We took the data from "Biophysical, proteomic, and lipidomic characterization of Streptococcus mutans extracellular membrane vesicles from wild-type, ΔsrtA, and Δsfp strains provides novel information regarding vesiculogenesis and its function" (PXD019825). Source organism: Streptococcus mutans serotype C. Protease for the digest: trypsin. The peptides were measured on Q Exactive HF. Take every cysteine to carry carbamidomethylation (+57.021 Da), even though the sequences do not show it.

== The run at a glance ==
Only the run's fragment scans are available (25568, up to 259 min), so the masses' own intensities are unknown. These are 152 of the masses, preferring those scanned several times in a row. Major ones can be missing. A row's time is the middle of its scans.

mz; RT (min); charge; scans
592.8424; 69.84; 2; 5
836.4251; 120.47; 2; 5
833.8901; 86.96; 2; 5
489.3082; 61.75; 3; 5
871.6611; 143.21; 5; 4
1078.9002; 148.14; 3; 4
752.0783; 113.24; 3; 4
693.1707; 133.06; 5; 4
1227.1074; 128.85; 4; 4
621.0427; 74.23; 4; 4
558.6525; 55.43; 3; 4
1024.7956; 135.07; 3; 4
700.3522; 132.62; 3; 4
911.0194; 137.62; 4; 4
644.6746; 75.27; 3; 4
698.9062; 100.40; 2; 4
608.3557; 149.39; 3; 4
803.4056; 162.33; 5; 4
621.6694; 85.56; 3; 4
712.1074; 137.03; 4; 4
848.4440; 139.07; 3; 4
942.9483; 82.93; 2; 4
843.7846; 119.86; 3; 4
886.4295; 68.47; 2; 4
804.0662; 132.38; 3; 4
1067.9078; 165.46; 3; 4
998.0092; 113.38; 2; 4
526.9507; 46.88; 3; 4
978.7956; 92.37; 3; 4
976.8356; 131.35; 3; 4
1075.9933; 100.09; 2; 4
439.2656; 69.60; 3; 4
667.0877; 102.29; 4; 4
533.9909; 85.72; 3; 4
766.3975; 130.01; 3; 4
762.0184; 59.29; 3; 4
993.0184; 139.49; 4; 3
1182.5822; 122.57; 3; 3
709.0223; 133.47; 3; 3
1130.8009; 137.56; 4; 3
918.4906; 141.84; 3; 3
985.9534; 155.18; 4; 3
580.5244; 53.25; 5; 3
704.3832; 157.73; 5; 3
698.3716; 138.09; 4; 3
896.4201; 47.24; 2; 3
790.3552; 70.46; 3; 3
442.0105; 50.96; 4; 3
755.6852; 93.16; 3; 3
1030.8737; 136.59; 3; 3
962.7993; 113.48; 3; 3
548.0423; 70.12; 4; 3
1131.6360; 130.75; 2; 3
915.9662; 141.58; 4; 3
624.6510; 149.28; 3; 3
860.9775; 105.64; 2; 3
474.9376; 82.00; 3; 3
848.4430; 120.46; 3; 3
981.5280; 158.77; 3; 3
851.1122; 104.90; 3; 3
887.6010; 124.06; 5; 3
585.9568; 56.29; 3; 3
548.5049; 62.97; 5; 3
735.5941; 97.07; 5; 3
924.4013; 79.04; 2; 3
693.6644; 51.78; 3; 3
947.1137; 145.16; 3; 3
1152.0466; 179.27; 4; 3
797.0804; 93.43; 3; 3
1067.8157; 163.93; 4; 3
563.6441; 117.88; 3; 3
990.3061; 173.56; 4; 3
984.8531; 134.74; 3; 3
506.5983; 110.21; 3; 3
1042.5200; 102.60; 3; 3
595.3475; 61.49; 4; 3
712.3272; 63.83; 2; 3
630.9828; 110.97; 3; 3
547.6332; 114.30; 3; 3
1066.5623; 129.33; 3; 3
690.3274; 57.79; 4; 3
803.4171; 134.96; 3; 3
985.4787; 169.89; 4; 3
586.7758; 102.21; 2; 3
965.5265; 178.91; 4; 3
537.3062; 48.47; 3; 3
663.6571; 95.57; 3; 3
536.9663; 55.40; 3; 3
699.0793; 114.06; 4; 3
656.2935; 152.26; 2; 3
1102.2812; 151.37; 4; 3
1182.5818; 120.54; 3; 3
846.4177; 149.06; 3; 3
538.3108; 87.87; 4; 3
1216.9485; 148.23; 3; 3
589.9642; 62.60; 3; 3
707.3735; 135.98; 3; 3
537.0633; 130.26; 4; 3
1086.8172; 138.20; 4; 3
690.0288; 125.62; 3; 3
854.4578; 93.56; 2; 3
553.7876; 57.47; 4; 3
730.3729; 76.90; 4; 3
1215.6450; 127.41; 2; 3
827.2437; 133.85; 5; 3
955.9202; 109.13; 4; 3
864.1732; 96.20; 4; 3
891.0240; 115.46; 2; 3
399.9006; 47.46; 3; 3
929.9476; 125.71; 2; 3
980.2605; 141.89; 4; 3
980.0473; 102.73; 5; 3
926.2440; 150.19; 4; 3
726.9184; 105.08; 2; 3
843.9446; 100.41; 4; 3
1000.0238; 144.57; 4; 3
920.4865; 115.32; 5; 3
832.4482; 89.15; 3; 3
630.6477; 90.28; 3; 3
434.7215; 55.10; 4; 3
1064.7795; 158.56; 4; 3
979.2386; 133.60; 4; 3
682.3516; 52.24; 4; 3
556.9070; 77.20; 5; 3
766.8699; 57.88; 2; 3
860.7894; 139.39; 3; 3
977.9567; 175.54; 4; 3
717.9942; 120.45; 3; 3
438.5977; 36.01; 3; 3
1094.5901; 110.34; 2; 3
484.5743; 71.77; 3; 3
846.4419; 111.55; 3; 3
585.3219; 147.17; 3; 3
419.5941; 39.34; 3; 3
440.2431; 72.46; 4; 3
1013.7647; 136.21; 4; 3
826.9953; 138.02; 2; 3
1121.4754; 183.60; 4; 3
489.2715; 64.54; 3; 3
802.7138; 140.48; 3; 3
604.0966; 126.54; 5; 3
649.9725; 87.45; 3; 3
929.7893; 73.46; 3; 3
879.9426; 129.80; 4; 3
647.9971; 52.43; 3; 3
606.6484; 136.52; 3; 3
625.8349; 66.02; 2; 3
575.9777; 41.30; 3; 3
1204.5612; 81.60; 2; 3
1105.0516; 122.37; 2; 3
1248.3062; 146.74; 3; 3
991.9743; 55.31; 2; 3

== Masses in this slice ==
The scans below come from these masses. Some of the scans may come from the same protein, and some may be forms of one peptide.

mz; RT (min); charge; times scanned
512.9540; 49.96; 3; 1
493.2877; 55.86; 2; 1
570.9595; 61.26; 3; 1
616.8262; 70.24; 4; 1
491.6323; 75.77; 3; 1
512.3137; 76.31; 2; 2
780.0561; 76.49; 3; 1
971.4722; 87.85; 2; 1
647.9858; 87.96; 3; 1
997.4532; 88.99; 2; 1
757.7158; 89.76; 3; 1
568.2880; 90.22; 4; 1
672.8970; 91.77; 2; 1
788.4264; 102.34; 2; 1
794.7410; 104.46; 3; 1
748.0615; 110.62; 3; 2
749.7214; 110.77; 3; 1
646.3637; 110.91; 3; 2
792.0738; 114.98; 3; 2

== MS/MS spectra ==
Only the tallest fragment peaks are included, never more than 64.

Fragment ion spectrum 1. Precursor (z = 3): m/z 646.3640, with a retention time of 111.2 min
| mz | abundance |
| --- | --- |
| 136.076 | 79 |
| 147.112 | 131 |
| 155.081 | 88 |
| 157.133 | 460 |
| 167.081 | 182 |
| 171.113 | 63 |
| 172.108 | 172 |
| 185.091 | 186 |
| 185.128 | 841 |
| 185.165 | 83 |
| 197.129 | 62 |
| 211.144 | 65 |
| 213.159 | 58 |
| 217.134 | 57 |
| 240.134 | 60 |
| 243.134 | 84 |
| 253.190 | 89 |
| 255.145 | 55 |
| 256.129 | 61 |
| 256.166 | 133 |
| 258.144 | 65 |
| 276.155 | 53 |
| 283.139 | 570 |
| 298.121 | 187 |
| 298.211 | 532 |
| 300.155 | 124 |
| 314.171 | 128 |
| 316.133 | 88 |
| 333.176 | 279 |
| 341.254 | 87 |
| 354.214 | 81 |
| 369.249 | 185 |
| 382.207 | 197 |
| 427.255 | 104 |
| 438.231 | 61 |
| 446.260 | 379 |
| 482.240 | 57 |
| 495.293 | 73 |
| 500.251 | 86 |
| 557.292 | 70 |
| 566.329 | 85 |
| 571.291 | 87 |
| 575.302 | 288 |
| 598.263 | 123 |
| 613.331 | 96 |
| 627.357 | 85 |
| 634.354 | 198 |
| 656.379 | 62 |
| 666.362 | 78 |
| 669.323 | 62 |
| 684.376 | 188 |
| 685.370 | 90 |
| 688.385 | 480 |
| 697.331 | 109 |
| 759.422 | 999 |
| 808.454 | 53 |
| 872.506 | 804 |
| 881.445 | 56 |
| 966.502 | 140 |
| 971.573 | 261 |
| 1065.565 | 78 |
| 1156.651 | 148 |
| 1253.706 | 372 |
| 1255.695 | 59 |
Fragment ions:
  147.112 y1 +K
  276.155 y2 +E
  333.176 y3 +G
  446.260 y4 +L
  575.302 y5 +E
  688.385 y6 +L
  759.422 y7 +A
  872.506 y8 +I
  971.573 y9 +V
  1156.651 y11 +GQ
  1253.706 y12 +P
  627.357 y12++
  185.128 b2 +LA
  298.211 b3 +L
  369.249 b4 +A
  684.376 b7 +PSM
  966.502 b10 +PGQ
  1065.565 b11 +V
  258.144 y2-H2O
  557.292 y5-H2O
  666.362 b7-H2O
  157.133 a2
  341.254 a4
  656.379 a7
  155.081 internal PG
  167.081 internal PS-H2O
  171.113 internal LG
  185.091 internal PS
  185.165 internal VI-CO
  213.159 internal VI
  243.134 internal LE
  256.129 internal APS
  256.166 internal ALA
  283.139 internal PGQ
  298.121 internal PSM-H2O
  300.155 internal ELG
  314.171 internal ALE
  316.133 internal PSM
  382.207 internal PGQV
  427.255 internal IALE
  495.293 internal PGQVI
  566.329 internal PGQVIA
  598.263 internal PSMPGQ
Candidate sequences:
* LALAPSMPGQVIALELGEK (99%)
From: HTH DNA-binding protein (SMU_329, Q8DVY0)

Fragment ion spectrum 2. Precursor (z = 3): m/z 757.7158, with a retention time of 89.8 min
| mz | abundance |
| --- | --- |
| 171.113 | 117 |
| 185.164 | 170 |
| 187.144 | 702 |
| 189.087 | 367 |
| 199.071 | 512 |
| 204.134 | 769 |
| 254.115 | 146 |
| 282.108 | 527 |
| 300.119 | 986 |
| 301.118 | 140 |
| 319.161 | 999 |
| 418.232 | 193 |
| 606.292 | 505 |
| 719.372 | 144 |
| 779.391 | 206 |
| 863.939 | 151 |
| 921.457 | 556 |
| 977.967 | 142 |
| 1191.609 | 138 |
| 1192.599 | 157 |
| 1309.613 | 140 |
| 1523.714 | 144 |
Fragment ions:
  204.134 y2 +GK
  319.161 y3 +N(deam)
  418.232 y4 +V
  606.292 y6 +GM
  719.372 y7 +L
  199.071 b2-H2O
  300.119 b3-H2O
  1191.609 b11-H2O
  189.087 a2
  171.113 internal GL
Candidate sequences:
* DTTIDGLDIHKDDILGMVN(deam)GK (90%)
From: DAK2 domain-containing protein (IGS65_006665, A0AAX1K0X4)

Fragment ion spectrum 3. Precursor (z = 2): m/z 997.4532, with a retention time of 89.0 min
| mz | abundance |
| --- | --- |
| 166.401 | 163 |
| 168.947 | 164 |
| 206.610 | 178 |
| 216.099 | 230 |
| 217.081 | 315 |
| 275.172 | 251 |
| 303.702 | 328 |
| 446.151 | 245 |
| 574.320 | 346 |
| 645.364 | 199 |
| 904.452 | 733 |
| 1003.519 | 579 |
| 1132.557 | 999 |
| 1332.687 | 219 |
Fragment ions:
  275.172 y3 +GAK
  574.320 y6 +ALD
  645.364 y7 +A
  904.452 y9 +MQ
  1003.519 y10 +V
  1132.557 y11 +E
  1332.687 y13 +TV
  217.081 b2 +SE
  216.099 internal NT
  446.151 internal NTDD
Candidate sequences:
* SENTDDTVEVMQAALDGAK (90%)
From: DAK2 domain-containing protein (IGS65_006665, A0AAX1K0X4)

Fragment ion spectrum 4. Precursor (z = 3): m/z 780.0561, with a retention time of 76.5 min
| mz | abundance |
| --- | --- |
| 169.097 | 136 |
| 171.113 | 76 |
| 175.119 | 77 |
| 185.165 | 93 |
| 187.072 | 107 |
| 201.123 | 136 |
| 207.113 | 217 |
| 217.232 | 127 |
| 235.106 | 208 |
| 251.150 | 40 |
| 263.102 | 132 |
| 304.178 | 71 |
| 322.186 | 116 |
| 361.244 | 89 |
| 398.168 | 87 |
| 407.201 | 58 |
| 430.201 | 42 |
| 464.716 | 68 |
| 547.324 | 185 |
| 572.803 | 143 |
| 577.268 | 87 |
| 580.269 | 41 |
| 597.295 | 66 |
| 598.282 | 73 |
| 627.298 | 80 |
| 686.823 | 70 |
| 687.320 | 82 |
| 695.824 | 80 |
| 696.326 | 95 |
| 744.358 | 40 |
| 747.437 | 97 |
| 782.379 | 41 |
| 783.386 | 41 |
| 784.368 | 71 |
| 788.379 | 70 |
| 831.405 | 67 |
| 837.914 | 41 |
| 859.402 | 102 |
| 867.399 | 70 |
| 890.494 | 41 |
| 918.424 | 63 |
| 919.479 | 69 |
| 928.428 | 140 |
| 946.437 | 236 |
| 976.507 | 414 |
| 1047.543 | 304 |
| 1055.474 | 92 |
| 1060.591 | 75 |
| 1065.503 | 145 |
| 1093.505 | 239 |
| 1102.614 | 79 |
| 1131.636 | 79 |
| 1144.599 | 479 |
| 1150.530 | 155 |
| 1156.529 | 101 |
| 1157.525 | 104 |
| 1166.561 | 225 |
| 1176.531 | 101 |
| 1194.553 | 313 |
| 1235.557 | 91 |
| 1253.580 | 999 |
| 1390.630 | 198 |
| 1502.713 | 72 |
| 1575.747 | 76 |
Fragment ions:
  361.244 y3 +TIK
  547.324 y4 +W
  747.437 y6 +SI
  919.479 y8 +GD
  976.507 y9 +G
  1047.543 y10 +A
  1144.599 y11 +P
  572.803 y11++
  235.106 b2 +YA
  577.268 b5 +DAR
  859.402 b8 +PNA
  430.201 b8++
  946.437 b9 +S
  1093.505 b10 +F
  1194.553 b11 +T
  928.428 b9-H2O
  464.716 b9-H2O++
  1176.531 b11-H2O
  207.113 a2
  831.405 a8
  1065.503 a10
  1166.561 a11
  169.097 internal PA
  187.072 internal AD
  201.123 internal SI
  398.168 internal PAGGD
Candidate sequences:
* YADARPNASFTPAGGDSIWTIK (99%)
From: Glutamate dehydrogenase (gdhA, A0AAX1K488)

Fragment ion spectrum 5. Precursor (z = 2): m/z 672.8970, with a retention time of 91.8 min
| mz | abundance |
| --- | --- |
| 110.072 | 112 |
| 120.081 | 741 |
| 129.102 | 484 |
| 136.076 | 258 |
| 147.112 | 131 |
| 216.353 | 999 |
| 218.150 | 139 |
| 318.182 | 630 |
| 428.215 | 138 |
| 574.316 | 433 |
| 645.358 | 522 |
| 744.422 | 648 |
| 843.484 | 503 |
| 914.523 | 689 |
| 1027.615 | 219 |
Fragment ions:
  147.112 y1 +K
  218.150 y2 +A
  574.316 y6
  645.358 y7 +A
  744.422 y8 +V
  843.484 y9 +V
  914.523 y10 +A
  1027.615 y11 +I
  318.182 b3 +FGI
  129.102 y1-H2O
  120.081 imm F
Candidate sequences:
* FGIIAVVAGEGLAK (99%)
From: DAK2 domain-containing protein (IGS65_006665, A0AAX1K0X4)

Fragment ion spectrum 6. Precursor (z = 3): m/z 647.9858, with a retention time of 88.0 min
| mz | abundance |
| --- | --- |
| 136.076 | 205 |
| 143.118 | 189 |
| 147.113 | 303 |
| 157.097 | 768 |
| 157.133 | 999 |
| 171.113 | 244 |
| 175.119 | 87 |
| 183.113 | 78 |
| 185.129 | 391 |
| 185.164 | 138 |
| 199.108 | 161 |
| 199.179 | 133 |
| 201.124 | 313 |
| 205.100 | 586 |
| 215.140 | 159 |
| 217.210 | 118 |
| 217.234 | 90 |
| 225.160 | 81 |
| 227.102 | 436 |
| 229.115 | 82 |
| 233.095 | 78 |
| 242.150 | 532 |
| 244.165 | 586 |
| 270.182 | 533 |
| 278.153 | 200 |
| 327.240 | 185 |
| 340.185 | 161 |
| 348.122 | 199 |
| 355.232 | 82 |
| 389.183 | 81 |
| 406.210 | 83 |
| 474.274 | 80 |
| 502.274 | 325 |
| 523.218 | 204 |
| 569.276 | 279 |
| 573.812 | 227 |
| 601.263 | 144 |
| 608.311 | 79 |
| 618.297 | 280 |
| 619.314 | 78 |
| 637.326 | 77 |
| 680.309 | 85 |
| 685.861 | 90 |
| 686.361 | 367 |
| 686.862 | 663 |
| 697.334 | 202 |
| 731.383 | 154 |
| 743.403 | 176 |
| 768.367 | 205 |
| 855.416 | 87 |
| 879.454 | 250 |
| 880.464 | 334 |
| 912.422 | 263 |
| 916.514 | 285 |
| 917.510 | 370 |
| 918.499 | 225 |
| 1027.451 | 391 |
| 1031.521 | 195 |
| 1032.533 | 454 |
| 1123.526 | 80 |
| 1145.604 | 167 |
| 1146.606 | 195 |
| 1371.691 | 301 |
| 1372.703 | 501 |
Fragment ions:
  147.113 y1 +K
  278.153 y2 +M
  406.210 y3 +Q
  569.276 y4 +Y
  697.334 y5 +Q
  768.367 y6 +A
  855.416 y7 +S
  912.422 y8 +G
  1027.451 y9 +D
  618.297 b6
  731.383 b7 +L
  389.183 y3-NH3
  680.309 y5-NH3
  1123.526 y10-NH3
  601.263 b6-NH3
  136.076 imm Y
Candidate sequences:
* LNDGAFLALDGSAQYQMK (99%)
From: HTH DNA-binding protein (SMU_329, Q8DVY0)

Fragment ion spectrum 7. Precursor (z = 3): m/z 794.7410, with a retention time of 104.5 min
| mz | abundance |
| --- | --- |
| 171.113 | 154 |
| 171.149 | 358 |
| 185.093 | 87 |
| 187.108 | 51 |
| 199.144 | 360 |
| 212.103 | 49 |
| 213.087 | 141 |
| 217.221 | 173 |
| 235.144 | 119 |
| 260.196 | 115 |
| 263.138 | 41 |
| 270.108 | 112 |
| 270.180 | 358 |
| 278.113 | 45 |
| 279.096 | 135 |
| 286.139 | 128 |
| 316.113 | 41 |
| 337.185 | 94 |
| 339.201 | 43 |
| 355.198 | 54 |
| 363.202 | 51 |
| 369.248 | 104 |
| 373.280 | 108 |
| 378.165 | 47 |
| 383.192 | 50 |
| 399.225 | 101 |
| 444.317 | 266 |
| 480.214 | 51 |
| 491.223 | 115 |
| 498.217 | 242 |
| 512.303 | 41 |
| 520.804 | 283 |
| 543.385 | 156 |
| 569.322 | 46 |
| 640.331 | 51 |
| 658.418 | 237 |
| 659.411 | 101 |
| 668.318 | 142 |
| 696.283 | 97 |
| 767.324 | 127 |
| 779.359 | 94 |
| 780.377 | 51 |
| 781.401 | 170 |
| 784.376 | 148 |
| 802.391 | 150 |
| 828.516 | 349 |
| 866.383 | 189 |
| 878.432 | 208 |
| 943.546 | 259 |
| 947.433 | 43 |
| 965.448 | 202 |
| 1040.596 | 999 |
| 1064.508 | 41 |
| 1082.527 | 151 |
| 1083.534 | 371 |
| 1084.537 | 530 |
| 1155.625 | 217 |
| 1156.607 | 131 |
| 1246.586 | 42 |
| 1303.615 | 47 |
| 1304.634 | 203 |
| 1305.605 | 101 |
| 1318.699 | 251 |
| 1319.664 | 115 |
Fragment ions:
  260.196 y2 +LK
  373.280 y3 +L
  444.317 y4 +A
  543.385 y5 +V
  658.418 y6 +D
  828.516 y8 +GI
  943.546 y9 +D
  1040.596 y10 +P
  520.804 y10++
  1155.625 y11 +D
  199.144 b2 +VV
  270.180 b3 +A
  369.248 b4 +V
  802.391 b9
  965.448 b10 +Y
  1083.534 y21-H2O++
  640.331 b7-H2O
  784.376 b9-H2O
  171.149 a2
  171.113 internal VA
  185.093 internal DP-CO
  187.108 internal VS
  213.087 internal DP
  235.144 internal YV-CO
  263.138 internal YV
  270.108 internal PDG
  279.096 internal YD
  286.139 internal DGI
  378.165 internal VYD
  383.192 internal PDGI
  399.225 internal IDVA
  498.217 internal PDGID
Candidate sequences:
* VVAVSDSSGYVYDPDGIDVALLK (99%)
From: Glutamate dehydrogenase (gdhA, A0AAX1K488)

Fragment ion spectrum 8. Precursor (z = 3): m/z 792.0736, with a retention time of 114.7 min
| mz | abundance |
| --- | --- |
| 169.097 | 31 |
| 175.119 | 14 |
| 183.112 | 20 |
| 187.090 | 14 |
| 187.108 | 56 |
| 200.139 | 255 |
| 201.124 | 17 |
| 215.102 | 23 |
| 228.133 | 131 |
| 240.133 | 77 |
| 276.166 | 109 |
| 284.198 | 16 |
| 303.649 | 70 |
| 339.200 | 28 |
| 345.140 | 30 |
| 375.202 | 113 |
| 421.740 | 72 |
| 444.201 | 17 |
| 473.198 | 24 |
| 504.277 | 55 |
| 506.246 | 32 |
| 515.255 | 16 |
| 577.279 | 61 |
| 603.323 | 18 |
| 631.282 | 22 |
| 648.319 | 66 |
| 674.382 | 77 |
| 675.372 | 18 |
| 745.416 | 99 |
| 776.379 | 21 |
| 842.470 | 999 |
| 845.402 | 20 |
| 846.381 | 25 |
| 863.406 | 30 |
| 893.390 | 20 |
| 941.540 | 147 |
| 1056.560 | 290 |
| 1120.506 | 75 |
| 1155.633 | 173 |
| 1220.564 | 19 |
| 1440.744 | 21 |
Fragment ions:
  175.119 y1 +R
  276.166 y2 +T
  504.277 y4 +VE
  674.382 y6 +AV
  745.416 y7 +A
  842.470 y8 +P
  421.740 y8++
  941.540 y9 +V
  1056.560 y10 +D
  1155.633 y11 +V
  228.133 b2 +NI
  375.202 b3 +F
  506.246 b4 +M
  577.279 b5 +A
  648.319 b6 +A
  776.379 b7 +Q
  863.406 b8 +S
  1120.506 b11 +AAD
  631.282 b6-NH3
  845.402 b8-H2O
  846.381 b8-NH3
  200.139 a2
  169.097 internal PA
  187.108 internal DV-CO
  215.102 internal DV
  240.133 internal PAA
  339.200 internal VPAA
  345.140 internal SAAD
Candidate sequences:
* NIFMAAQSAADVVDVPAAVVETR (99%)
From: DAK2 domain-containing protein (IGS65_006665, A0AAX1K0X4)

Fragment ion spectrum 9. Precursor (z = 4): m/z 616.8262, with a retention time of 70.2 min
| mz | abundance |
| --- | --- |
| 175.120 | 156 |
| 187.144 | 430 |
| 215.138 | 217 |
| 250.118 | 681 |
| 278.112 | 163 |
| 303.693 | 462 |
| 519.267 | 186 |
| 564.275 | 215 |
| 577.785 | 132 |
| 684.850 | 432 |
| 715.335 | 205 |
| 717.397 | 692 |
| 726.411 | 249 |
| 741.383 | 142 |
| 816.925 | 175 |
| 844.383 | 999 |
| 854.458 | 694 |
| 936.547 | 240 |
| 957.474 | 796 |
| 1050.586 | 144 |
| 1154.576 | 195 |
Fragment ions:
  175.120 y1 +R
  519.267 y4 +AWS
  717.397 y6 +VV
  1154.576 y10
  577.785 y10++
  684.850 y12++ +TI
  741.383 y13++ +I
  726.411 b6
  854.458 b7 +Q
Candidate sequences:
* KIELQNQEITIDNAHVVAWSR (90%)
From: HTH DNA-binding protein (SMU_329, Q8DVY0)

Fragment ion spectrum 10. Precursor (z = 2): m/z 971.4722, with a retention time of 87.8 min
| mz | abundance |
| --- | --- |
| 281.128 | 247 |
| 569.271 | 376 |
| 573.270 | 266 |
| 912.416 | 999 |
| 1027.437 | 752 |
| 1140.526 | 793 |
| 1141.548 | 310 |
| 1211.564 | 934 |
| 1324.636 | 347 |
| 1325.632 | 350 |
The same neutral mass as scan 6, in a different charge state and at about the same time. Recurring here: scan 6's y4, y8 and y9.
Fragment ions:
  569.271 y4
  912.416 y8
  1027.437 y9 +D
  1140.526 y10 +L
  1211.564 y11 +A
  1324.636 y12 +L
  1325.632 y12 isotope
Candidate sequences:
* LNDGAFLALDGSAQYQMK (90%)
From: HTH DNA-binding protein (SMU_329, Q8DVY0)

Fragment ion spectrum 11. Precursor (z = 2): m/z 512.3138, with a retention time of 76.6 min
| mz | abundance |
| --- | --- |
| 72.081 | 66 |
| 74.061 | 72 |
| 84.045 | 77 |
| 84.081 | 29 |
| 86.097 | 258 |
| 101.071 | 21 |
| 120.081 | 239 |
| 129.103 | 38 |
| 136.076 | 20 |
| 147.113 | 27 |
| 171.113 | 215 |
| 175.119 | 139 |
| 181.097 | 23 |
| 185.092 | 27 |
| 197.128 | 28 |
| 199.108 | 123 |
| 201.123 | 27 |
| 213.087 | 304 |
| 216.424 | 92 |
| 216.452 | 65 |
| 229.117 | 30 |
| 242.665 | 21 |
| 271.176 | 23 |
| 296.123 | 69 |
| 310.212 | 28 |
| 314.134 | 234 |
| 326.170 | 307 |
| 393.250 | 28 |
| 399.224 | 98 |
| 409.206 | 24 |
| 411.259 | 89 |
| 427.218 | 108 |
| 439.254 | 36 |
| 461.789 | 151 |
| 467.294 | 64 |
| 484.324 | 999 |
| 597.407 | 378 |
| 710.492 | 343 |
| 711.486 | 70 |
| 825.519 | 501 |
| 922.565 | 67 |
Fragment ions:
  175.119 y1 +R
  484.324 y4 +PVL
  242.665 y4++
  597.407 y5 +L
  710.492 y6 +L
  825.519 y7 +D
  922.565 y8 +P
  461.789 y8++
  199.108 b2 +TP
  314.134 b3 +D
  427.218 b4 +L
  271.176 y2-NH3
  467.294 y4-NH3
  181.097 b2-H2O
  296.123 b3-H2O
  409.206 b4-H2O
  74.061 a1
  171.113 a2
  399.224 a4
  185.092 internal PD-CO
  197.128 internal PV
  201.123 internal DL-CO
  213.087 internal PD
  229.117 internal DL
  310.212 internal LPV
  326.170 internal PDL
  439.254 internal PDLL
  72.081 imm V
  86.097 imm L/I
Candidate sequences:
* TPDLLPVLR (99%)
From: DAK2 domain-containing protein (IGS65_006665, A0AAX1K0X4)

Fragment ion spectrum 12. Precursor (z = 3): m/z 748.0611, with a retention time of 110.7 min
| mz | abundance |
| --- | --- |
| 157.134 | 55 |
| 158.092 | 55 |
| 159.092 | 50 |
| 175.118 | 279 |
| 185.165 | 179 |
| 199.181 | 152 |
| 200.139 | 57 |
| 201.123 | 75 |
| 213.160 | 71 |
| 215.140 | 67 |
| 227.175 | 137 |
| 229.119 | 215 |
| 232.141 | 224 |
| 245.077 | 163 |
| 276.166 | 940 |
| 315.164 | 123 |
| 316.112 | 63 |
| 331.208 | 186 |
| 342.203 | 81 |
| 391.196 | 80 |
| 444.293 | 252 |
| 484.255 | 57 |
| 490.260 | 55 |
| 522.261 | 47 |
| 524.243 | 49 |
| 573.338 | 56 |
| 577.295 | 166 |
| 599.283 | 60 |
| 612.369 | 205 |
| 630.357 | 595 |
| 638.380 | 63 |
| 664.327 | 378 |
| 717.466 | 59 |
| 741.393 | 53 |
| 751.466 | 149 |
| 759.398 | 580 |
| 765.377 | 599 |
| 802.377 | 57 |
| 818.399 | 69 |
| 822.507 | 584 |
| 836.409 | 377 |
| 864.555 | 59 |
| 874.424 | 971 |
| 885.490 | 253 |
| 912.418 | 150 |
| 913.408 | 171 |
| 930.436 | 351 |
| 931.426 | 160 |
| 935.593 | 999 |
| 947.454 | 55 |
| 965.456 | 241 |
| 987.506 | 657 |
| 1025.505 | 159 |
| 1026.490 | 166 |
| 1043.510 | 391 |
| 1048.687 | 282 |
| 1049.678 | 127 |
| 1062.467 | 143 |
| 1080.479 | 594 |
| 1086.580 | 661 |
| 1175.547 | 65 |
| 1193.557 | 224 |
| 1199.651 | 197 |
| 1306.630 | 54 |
Fragment ions:
  175.118 y1 +R
  232.141 y2 +G
  331.208 y3 +V
  444.293 y4 +I
  573.338 y5 +E
  630.357 y6 +G
  759.398 y7 +E
  874.424 y8 +D
  987.506 y9 +L
  1086.580 y10 +V
  1199.651 y11 +I
  802.377 b8
  930.436 b9 +Q
  1043.510 b10 +I
  158.092 y1-NH3
  741.393 y7-H2O
  484.255 b5-H2O
  599.283 b6-NH3
  912.418 b9-H2O
  913.408 b9-NH3
  1025.505 b10-H2O
  1026.490 b10-NH3
  185.165 internal IV-CO
  199.181 internal II-CO
  201.123 internal LD-CO
  213.160 internal IV
  215.140 internal TI
  227.175 internal II
  229.119 internal LD
  245.077 internal DE
  316.112 internal EGE
  342.203 internal EIV
Candidate sequences:
* VGTIMNADQIIVLDEGEIVGR (99%)
From: ABC transporter ATP-binding protein (IGS65_003645, A0AAX1K576)
Looks chimeric with: ALLKDAPLLILDEATSSVDTR (3+), giving y2 276.166, y3 391.196, y4 490.260, y5 577.295, b6 612.369, y6 664.327, y7 765.377, b8 822.507, y8 836.409, b9 935.593, y9 965.456, y10 1080.479, y11 1193.557

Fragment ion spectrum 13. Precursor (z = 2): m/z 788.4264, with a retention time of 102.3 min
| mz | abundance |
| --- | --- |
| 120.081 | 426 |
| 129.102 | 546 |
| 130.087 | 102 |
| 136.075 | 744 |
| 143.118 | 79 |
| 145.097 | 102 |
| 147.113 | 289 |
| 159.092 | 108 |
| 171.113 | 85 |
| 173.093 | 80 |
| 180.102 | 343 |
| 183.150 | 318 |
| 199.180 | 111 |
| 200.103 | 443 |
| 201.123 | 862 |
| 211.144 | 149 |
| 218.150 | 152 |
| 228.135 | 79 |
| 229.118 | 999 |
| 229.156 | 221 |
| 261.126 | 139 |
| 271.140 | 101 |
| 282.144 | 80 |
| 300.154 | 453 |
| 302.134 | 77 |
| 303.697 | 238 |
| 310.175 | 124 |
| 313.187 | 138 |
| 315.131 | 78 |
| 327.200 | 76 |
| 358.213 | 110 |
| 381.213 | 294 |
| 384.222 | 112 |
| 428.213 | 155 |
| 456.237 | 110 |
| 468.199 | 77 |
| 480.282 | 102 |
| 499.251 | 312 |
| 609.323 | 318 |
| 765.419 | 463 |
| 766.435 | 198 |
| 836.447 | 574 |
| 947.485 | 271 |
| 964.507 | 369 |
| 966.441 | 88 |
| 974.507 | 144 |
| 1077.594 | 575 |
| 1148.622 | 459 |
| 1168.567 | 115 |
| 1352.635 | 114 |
Fragment ions:
  147.113 y1 +K
  310.175 y2 +Y
  381.213 y3 +A
  480.282 y4 +V
  609.323 y5 +E
  765.419 y7 +GV
  836.447 y8 +A
  964.507 y9 +Q
  1077.594 y10 +L
  1148.622 y11 +A
  229.118 b2 +DL
  300.154 b3 +A
  428.213 b4 +Q
  499.251 b5 +A
  129.102 y1-H2O
  130.087 y1-NH3
  947.485 y9-NH3
  282.144 b3-H2O
  201.123 a2
  143.118 internal VA-CO
  171.113 internal VA
  200.103 internal AQ
  228.135 internal AGV
  271.140 internal AQA
  313.187 internal LAQ
  384.222 internal LAQA
  136.075 imm Y
Candidate sequences:
* DLAQALQAGVEVAYK (99%)
From: DAK2 domain-containing protein (IGS65_006665, A0AAX1K0X4)

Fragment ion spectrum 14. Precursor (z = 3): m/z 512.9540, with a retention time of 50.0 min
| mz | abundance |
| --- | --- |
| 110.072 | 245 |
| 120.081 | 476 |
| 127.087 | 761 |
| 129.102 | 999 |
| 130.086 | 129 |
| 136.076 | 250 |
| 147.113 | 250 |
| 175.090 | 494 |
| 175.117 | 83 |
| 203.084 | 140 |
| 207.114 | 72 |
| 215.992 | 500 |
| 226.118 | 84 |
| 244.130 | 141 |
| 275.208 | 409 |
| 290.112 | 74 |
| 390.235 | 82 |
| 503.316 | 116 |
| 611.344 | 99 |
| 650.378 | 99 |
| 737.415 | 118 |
Fragment ions:
  147.113 y1 +K
  275.208 y2 +K
  390.235 y3 +D
  503.316 y4 +I
  650.378 y5 +F
  737.415 y6 +S
  611.344 y10++
  203.084 b2 +AM
  129.102 y1-H2O
  130.086 y1-NH3
  175.090 a2
  244.130 internal DK
  120.081 imm F
Candidate sequences:
* AMIKEVQSFIDKK (99%)
From: Siderophore ABC transporter substrate-binding protein (IGS65_003235, A0AAX1K482)

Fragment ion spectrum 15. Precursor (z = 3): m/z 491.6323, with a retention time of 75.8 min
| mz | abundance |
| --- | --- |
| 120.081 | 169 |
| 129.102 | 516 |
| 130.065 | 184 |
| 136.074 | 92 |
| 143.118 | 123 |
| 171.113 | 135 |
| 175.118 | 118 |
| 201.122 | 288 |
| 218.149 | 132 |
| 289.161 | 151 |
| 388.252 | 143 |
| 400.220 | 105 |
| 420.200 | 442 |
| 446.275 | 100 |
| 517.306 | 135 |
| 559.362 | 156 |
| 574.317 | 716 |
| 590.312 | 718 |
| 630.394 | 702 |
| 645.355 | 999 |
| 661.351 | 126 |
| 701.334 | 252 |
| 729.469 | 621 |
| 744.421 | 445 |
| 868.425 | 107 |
Against scan 5, the neutral mass is about 128.10 Da heavier. Shared peaks include that scan's y2, y6, y7 and y8. Shifted by that mass: scan 5's b3 to 446.275 (b4 here).
Fragment ions:
  218.149 y2 +AK
  388.252 y4 +GL
  517.306 y5 +E
  574.317 y6 +G
  645.355 y7 +A
  744.421 y8 +V
  446.275 b4
  559.362 b5 +I
  630.394 b6 +A
  729.469 b7 +V
  129.102 y1-H2O
  201.122 y2-NH3
  143.118 internal GI-CO
  171.113 internal GI
  120.081 imm F
Candidate sequences:
* KFGIIAVVAGEGLAK (99%)
From: DAK2 domain-containing protein (IGS65_006665, A0AAX1K0X4)

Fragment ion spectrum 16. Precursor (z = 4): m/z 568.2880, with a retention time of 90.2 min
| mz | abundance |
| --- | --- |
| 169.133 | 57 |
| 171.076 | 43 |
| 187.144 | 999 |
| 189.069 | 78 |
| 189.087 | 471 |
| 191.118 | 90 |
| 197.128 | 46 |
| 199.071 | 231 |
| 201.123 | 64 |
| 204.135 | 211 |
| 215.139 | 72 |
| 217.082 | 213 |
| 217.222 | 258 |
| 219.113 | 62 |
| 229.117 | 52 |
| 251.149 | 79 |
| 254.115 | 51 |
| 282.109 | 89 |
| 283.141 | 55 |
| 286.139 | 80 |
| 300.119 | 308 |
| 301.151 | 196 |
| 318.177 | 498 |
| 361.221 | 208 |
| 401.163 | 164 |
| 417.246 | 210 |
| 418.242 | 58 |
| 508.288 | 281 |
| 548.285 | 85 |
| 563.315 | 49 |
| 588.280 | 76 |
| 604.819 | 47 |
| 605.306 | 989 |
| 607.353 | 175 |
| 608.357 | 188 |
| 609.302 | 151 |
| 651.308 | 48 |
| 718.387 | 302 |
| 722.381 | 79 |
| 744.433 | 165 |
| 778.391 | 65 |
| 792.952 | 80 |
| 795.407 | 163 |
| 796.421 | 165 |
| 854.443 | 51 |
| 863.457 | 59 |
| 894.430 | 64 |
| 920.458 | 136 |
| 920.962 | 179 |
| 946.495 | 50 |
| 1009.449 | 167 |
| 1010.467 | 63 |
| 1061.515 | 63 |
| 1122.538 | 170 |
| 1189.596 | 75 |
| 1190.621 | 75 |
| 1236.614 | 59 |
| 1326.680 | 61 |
Fragment ions:
  204.135 y2 +GK
  318.177 y3 +N
  417.246 y4 +V
  548.285 y5 +M
  605.306 y6 +G
  718.387 y7 +L
  946.495 y9 +DI
  1061.515 y10 +D
  1326.680 y12 +HK
  920.458 y17++
  217.082 b2 +DT
  301.151 y3-NH3
  588.280 y6-NH3
  854.443 y16-NH3++
  199.071 b2-H2O
  300.119 b3-H2O
  189.087 a2
  187.144 internal TI-CO
  189.069 internal GM
  197.128 internal TI-H2O
  201.123 internal ID-CO
  215.139 internal TI
  229.117 internal ID
  251.149 internal IH
  286.139 internal IDG
  401.163 internal DGLD
  920.962 y17++ isotope
Candidate sequences:
* DTTIDGLDIHKDDILGMVNGK (99%)
From: DAK2 domain-containing protein (IGS65_006665, A0AAX1K0X4)

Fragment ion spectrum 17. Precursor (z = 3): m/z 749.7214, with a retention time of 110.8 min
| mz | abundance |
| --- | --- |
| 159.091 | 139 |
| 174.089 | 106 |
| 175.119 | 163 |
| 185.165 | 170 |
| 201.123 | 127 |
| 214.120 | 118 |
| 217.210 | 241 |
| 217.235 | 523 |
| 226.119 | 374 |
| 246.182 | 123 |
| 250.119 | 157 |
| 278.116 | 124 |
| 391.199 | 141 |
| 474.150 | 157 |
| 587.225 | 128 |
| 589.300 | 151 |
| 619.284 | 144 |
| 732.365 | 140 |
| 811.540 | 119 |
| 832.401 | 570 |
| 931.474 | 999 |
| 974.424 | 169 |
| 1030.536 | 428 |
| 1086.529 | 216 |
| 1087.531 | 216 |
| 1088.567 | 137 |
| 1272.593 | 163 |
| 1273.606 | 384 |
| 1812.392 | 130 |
Fragment ions:
  246.182 y2 +VK
  832.401 y7
  931.474 y8 +V
  1030.536 y9 +V
  278.116 b2 +NY
  391.199 b3 +L
  619.284 b5 +NN
  732.365 b6 +L
  974.424 b9-NH3
  1086.529 b10-H2O
  250.119 a2
  201.123 internal SL
  214.120 internal VN
  474.150 internal NDDE
  1087.531 b10-H2O isotope
Candidate sequences:
* NYLNNLGDSLLVVNDDEIVK (90%)
From: DAK2 domain-containing protein (IGS65_006665, A0AAX1K0X4)

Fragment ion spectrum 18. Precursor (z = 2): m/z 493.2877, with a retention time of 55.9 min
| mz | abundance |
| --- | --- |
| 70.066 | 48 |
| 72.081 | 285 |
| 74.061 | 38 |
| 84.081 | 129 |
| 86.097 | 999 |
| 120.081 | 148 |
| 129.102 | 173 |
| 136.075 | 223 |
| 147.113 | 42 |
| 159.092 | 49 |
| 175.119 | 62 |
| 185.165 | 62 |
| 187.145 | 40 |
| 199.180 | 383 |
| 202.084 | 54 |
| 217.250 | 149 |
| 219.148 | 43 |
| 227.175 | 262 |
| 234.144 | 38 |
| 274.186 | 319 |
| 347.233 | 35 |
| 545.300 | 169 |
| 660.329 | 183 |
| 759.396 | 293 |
Fragment ions:
  175.119 y1 +R
  274.186 y2 +V
  545.300 y5 +GVD
  660.329 y6 +D
  759.396 y7 +V
  227.175 b2 +IL
  199.180 a2
  72.081 imm V
  86.097 imm L/I
Candidate sequences:
* ILVDGVDVR (99%)
From: ABC transporter ATP-binding protein (IGS65_003645, A0AAX1K576)

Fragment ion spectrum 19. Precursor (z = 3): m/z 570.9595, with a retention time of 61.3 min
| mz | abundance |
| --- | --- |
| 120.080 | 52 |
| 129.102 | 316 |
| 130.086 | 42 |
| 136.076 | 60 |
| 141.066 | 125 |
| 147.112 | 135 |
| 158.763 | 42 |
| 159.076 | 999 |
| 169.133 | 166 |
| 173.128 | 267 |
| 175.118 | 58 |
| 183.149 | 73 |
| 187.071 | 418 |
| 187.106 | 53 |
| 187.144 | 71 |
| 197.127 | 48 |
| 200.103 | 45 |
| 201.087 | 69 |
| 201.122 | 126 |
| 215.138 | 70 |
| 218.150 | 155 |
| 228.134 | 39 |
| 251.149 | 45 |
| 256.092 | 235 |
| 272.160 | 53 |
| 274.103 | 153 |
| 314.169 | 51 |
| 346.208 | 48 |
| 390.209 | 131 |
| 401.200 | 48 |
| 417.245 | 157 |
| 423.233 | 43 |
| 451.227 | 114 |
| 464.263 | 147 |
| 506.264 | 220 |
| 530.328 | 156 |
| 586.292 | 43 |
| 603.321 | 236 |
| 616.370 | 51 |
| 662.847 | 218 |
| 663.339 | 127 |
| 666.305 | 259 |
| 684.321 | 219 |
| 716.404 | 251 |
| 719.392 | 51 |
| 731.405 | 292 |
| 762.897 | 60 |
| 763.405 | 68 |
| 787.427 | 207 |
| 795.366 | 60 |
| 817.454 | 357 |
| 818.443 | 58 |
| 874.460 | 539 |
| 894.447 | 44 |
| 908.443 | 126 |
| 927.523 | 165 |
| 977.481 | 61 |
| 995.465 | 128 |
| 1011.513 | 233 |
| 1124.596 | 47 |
Fragment ions:
  147.112 y1 +K
  218.150 y2 +A
  346.208 y3 +Q
  417.245 y4 +A
  530.328 y5 +I
  716.404 y7 +AD
  787.427 y8 +A
  874.460 y9 +S
  1011.513 y10 +H
  506.264 y10++
  1124.596 y11 +L
  662.847 y13++ +AE
  719.392 y14++ +L
  762.897 y15++ +S
  187.071 b2 +DA
  274.103 b3 +S
  995.465 b10
  129.102 y1-H2O
  130.086 y1-NH3
  201.122 y2-NH3
  256.092 b3-H2O
  977.481 b10-H2O
  159.076 a2
  200.103 internal AQ
  201.087 internal AE
  251.149 internal LH
  272.160 internal ASL
  314.169 internal LAE
  401.200 internal SLAE
  451.227 internal AELH
  763.405 y15++ isotope
Candidate sequences:
* DASLAELHSAADIAQAK (99%)
From: ABC transporter ATP-binding protein (IGS65_003645, A0AAX1K576)
Looks chimeric with: HGLTMGSPITLNVTNR (3+), giving y1 175.118, y3 390.209, y5 603.321, y7 817.454, b9 894.447

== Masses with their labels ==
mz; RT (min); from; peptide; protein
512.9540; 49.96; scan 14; AMIKEVQSFIDKK; Siderophore ABC transporter substrate-binding protein (A0AAX1K482)
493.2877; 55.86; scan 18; ILVDGVDVR; ABC transporter ATP-binding protein (A0AAX1K576)
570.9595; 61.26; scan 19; DASLAELHSAADIAQAK; ABC transporter ATP-binding protein (A0AAX1K576)
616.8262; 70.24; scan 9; KIELQNQEITIDNAHVVAWSR; HTH DNA-binding protein (Q8DVY0)
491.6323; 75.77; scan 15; KFGIIAVVAGEGLAK; DAK2 domain-containing protein (A0AAX1K0X4)
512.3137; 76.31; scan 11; TPDLLPVLR; DAK2 domain-containing protein (A0AAX1K0X4)
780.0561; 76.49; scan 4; YADARPNASFTPAGGDSIWTIK; gdhA
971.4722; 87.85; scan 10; LNDGAFLALDGSAQYQMK; HTH DNA-binding protein (Q8DVY0)
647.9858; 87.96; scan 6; LNDGAFLALDGSAQYQMK; HTH DNA-binding protein (Q8DVY0)
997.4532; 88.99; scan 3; SENTDDTVEVMQAALDGAK; DAK2 domain-containing protein (A0AAX1K0X4)
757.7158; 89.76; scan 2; DTTIDGLDIHKDDILGMVN(deam)GK; DAK2 domain-containing protein (A0AAX1K0X4)
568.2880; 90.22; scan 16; DTTIDGLDIHKDDILGMVNGK; DAK2 domain-containing protein (A0AAX1K0X4)
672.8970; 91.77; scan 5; FGIIAVVAGEGLAK; DAK2 domain-containing protein (A0AAX1K0X4)
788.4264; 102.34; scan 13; DLAQALQAGVEVAYK; DAK2 domain-containing protein (A0AAX1K0X4)
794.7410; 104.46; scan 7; VVAVSDSSGYVYDPDGIDVALLK; gdhA
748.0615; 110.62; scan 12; VGTIMNADQIIVLDEGEIVGR; ABC transporter ATP-binding protein (A0AAX1K576)
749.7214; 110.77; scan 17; NYLNNLGDSLLVVNDDEIVK; DAK2 domain-containing protein (A0AAX1K0X4)
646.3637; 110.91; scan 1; LALAPSMPGQVIALELGEK; HTH DNA-binding protein (Q8DVY0)
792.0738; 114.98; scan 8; NIFMAAQSAADVVDVPAAVVETR; DAK2 domain-containing protein (A0AAX1K0X4)

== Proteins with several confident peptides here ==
- Scans 1, 6, 9 and 10: 3 peptides of HTH DNA-binding protein (SMU_329, Q8DVY0). These scans cover residues 87-105, 109-126 and 162-182 of its 237 residues.
- Scans 2, 3, 5, 8, 11, 13, 15, 16 and 17: 8 peptides of DAK2 domain-containing protein (IGS65_006665, A0AAX1K0X4). These scans cover residues 107-121, 146-164, 170-178, 268-287, 339-353, 397-419 and 462-482 of its 555 residues.
- Scans 4 and 7: 2 peptides of Glutamate dehydrogenase (gdhA, A0AAX1K488). These scans cover residues 259-281 and 294-315 of its 449 residues.
- Scans 12, 18 and 19: 3 peptides of ABC transporter ATP-binding protein (IGS65_003645, A0AAX1K576). These scans cover residues 391-399, 434-450 and 529-549 of its 578 residues.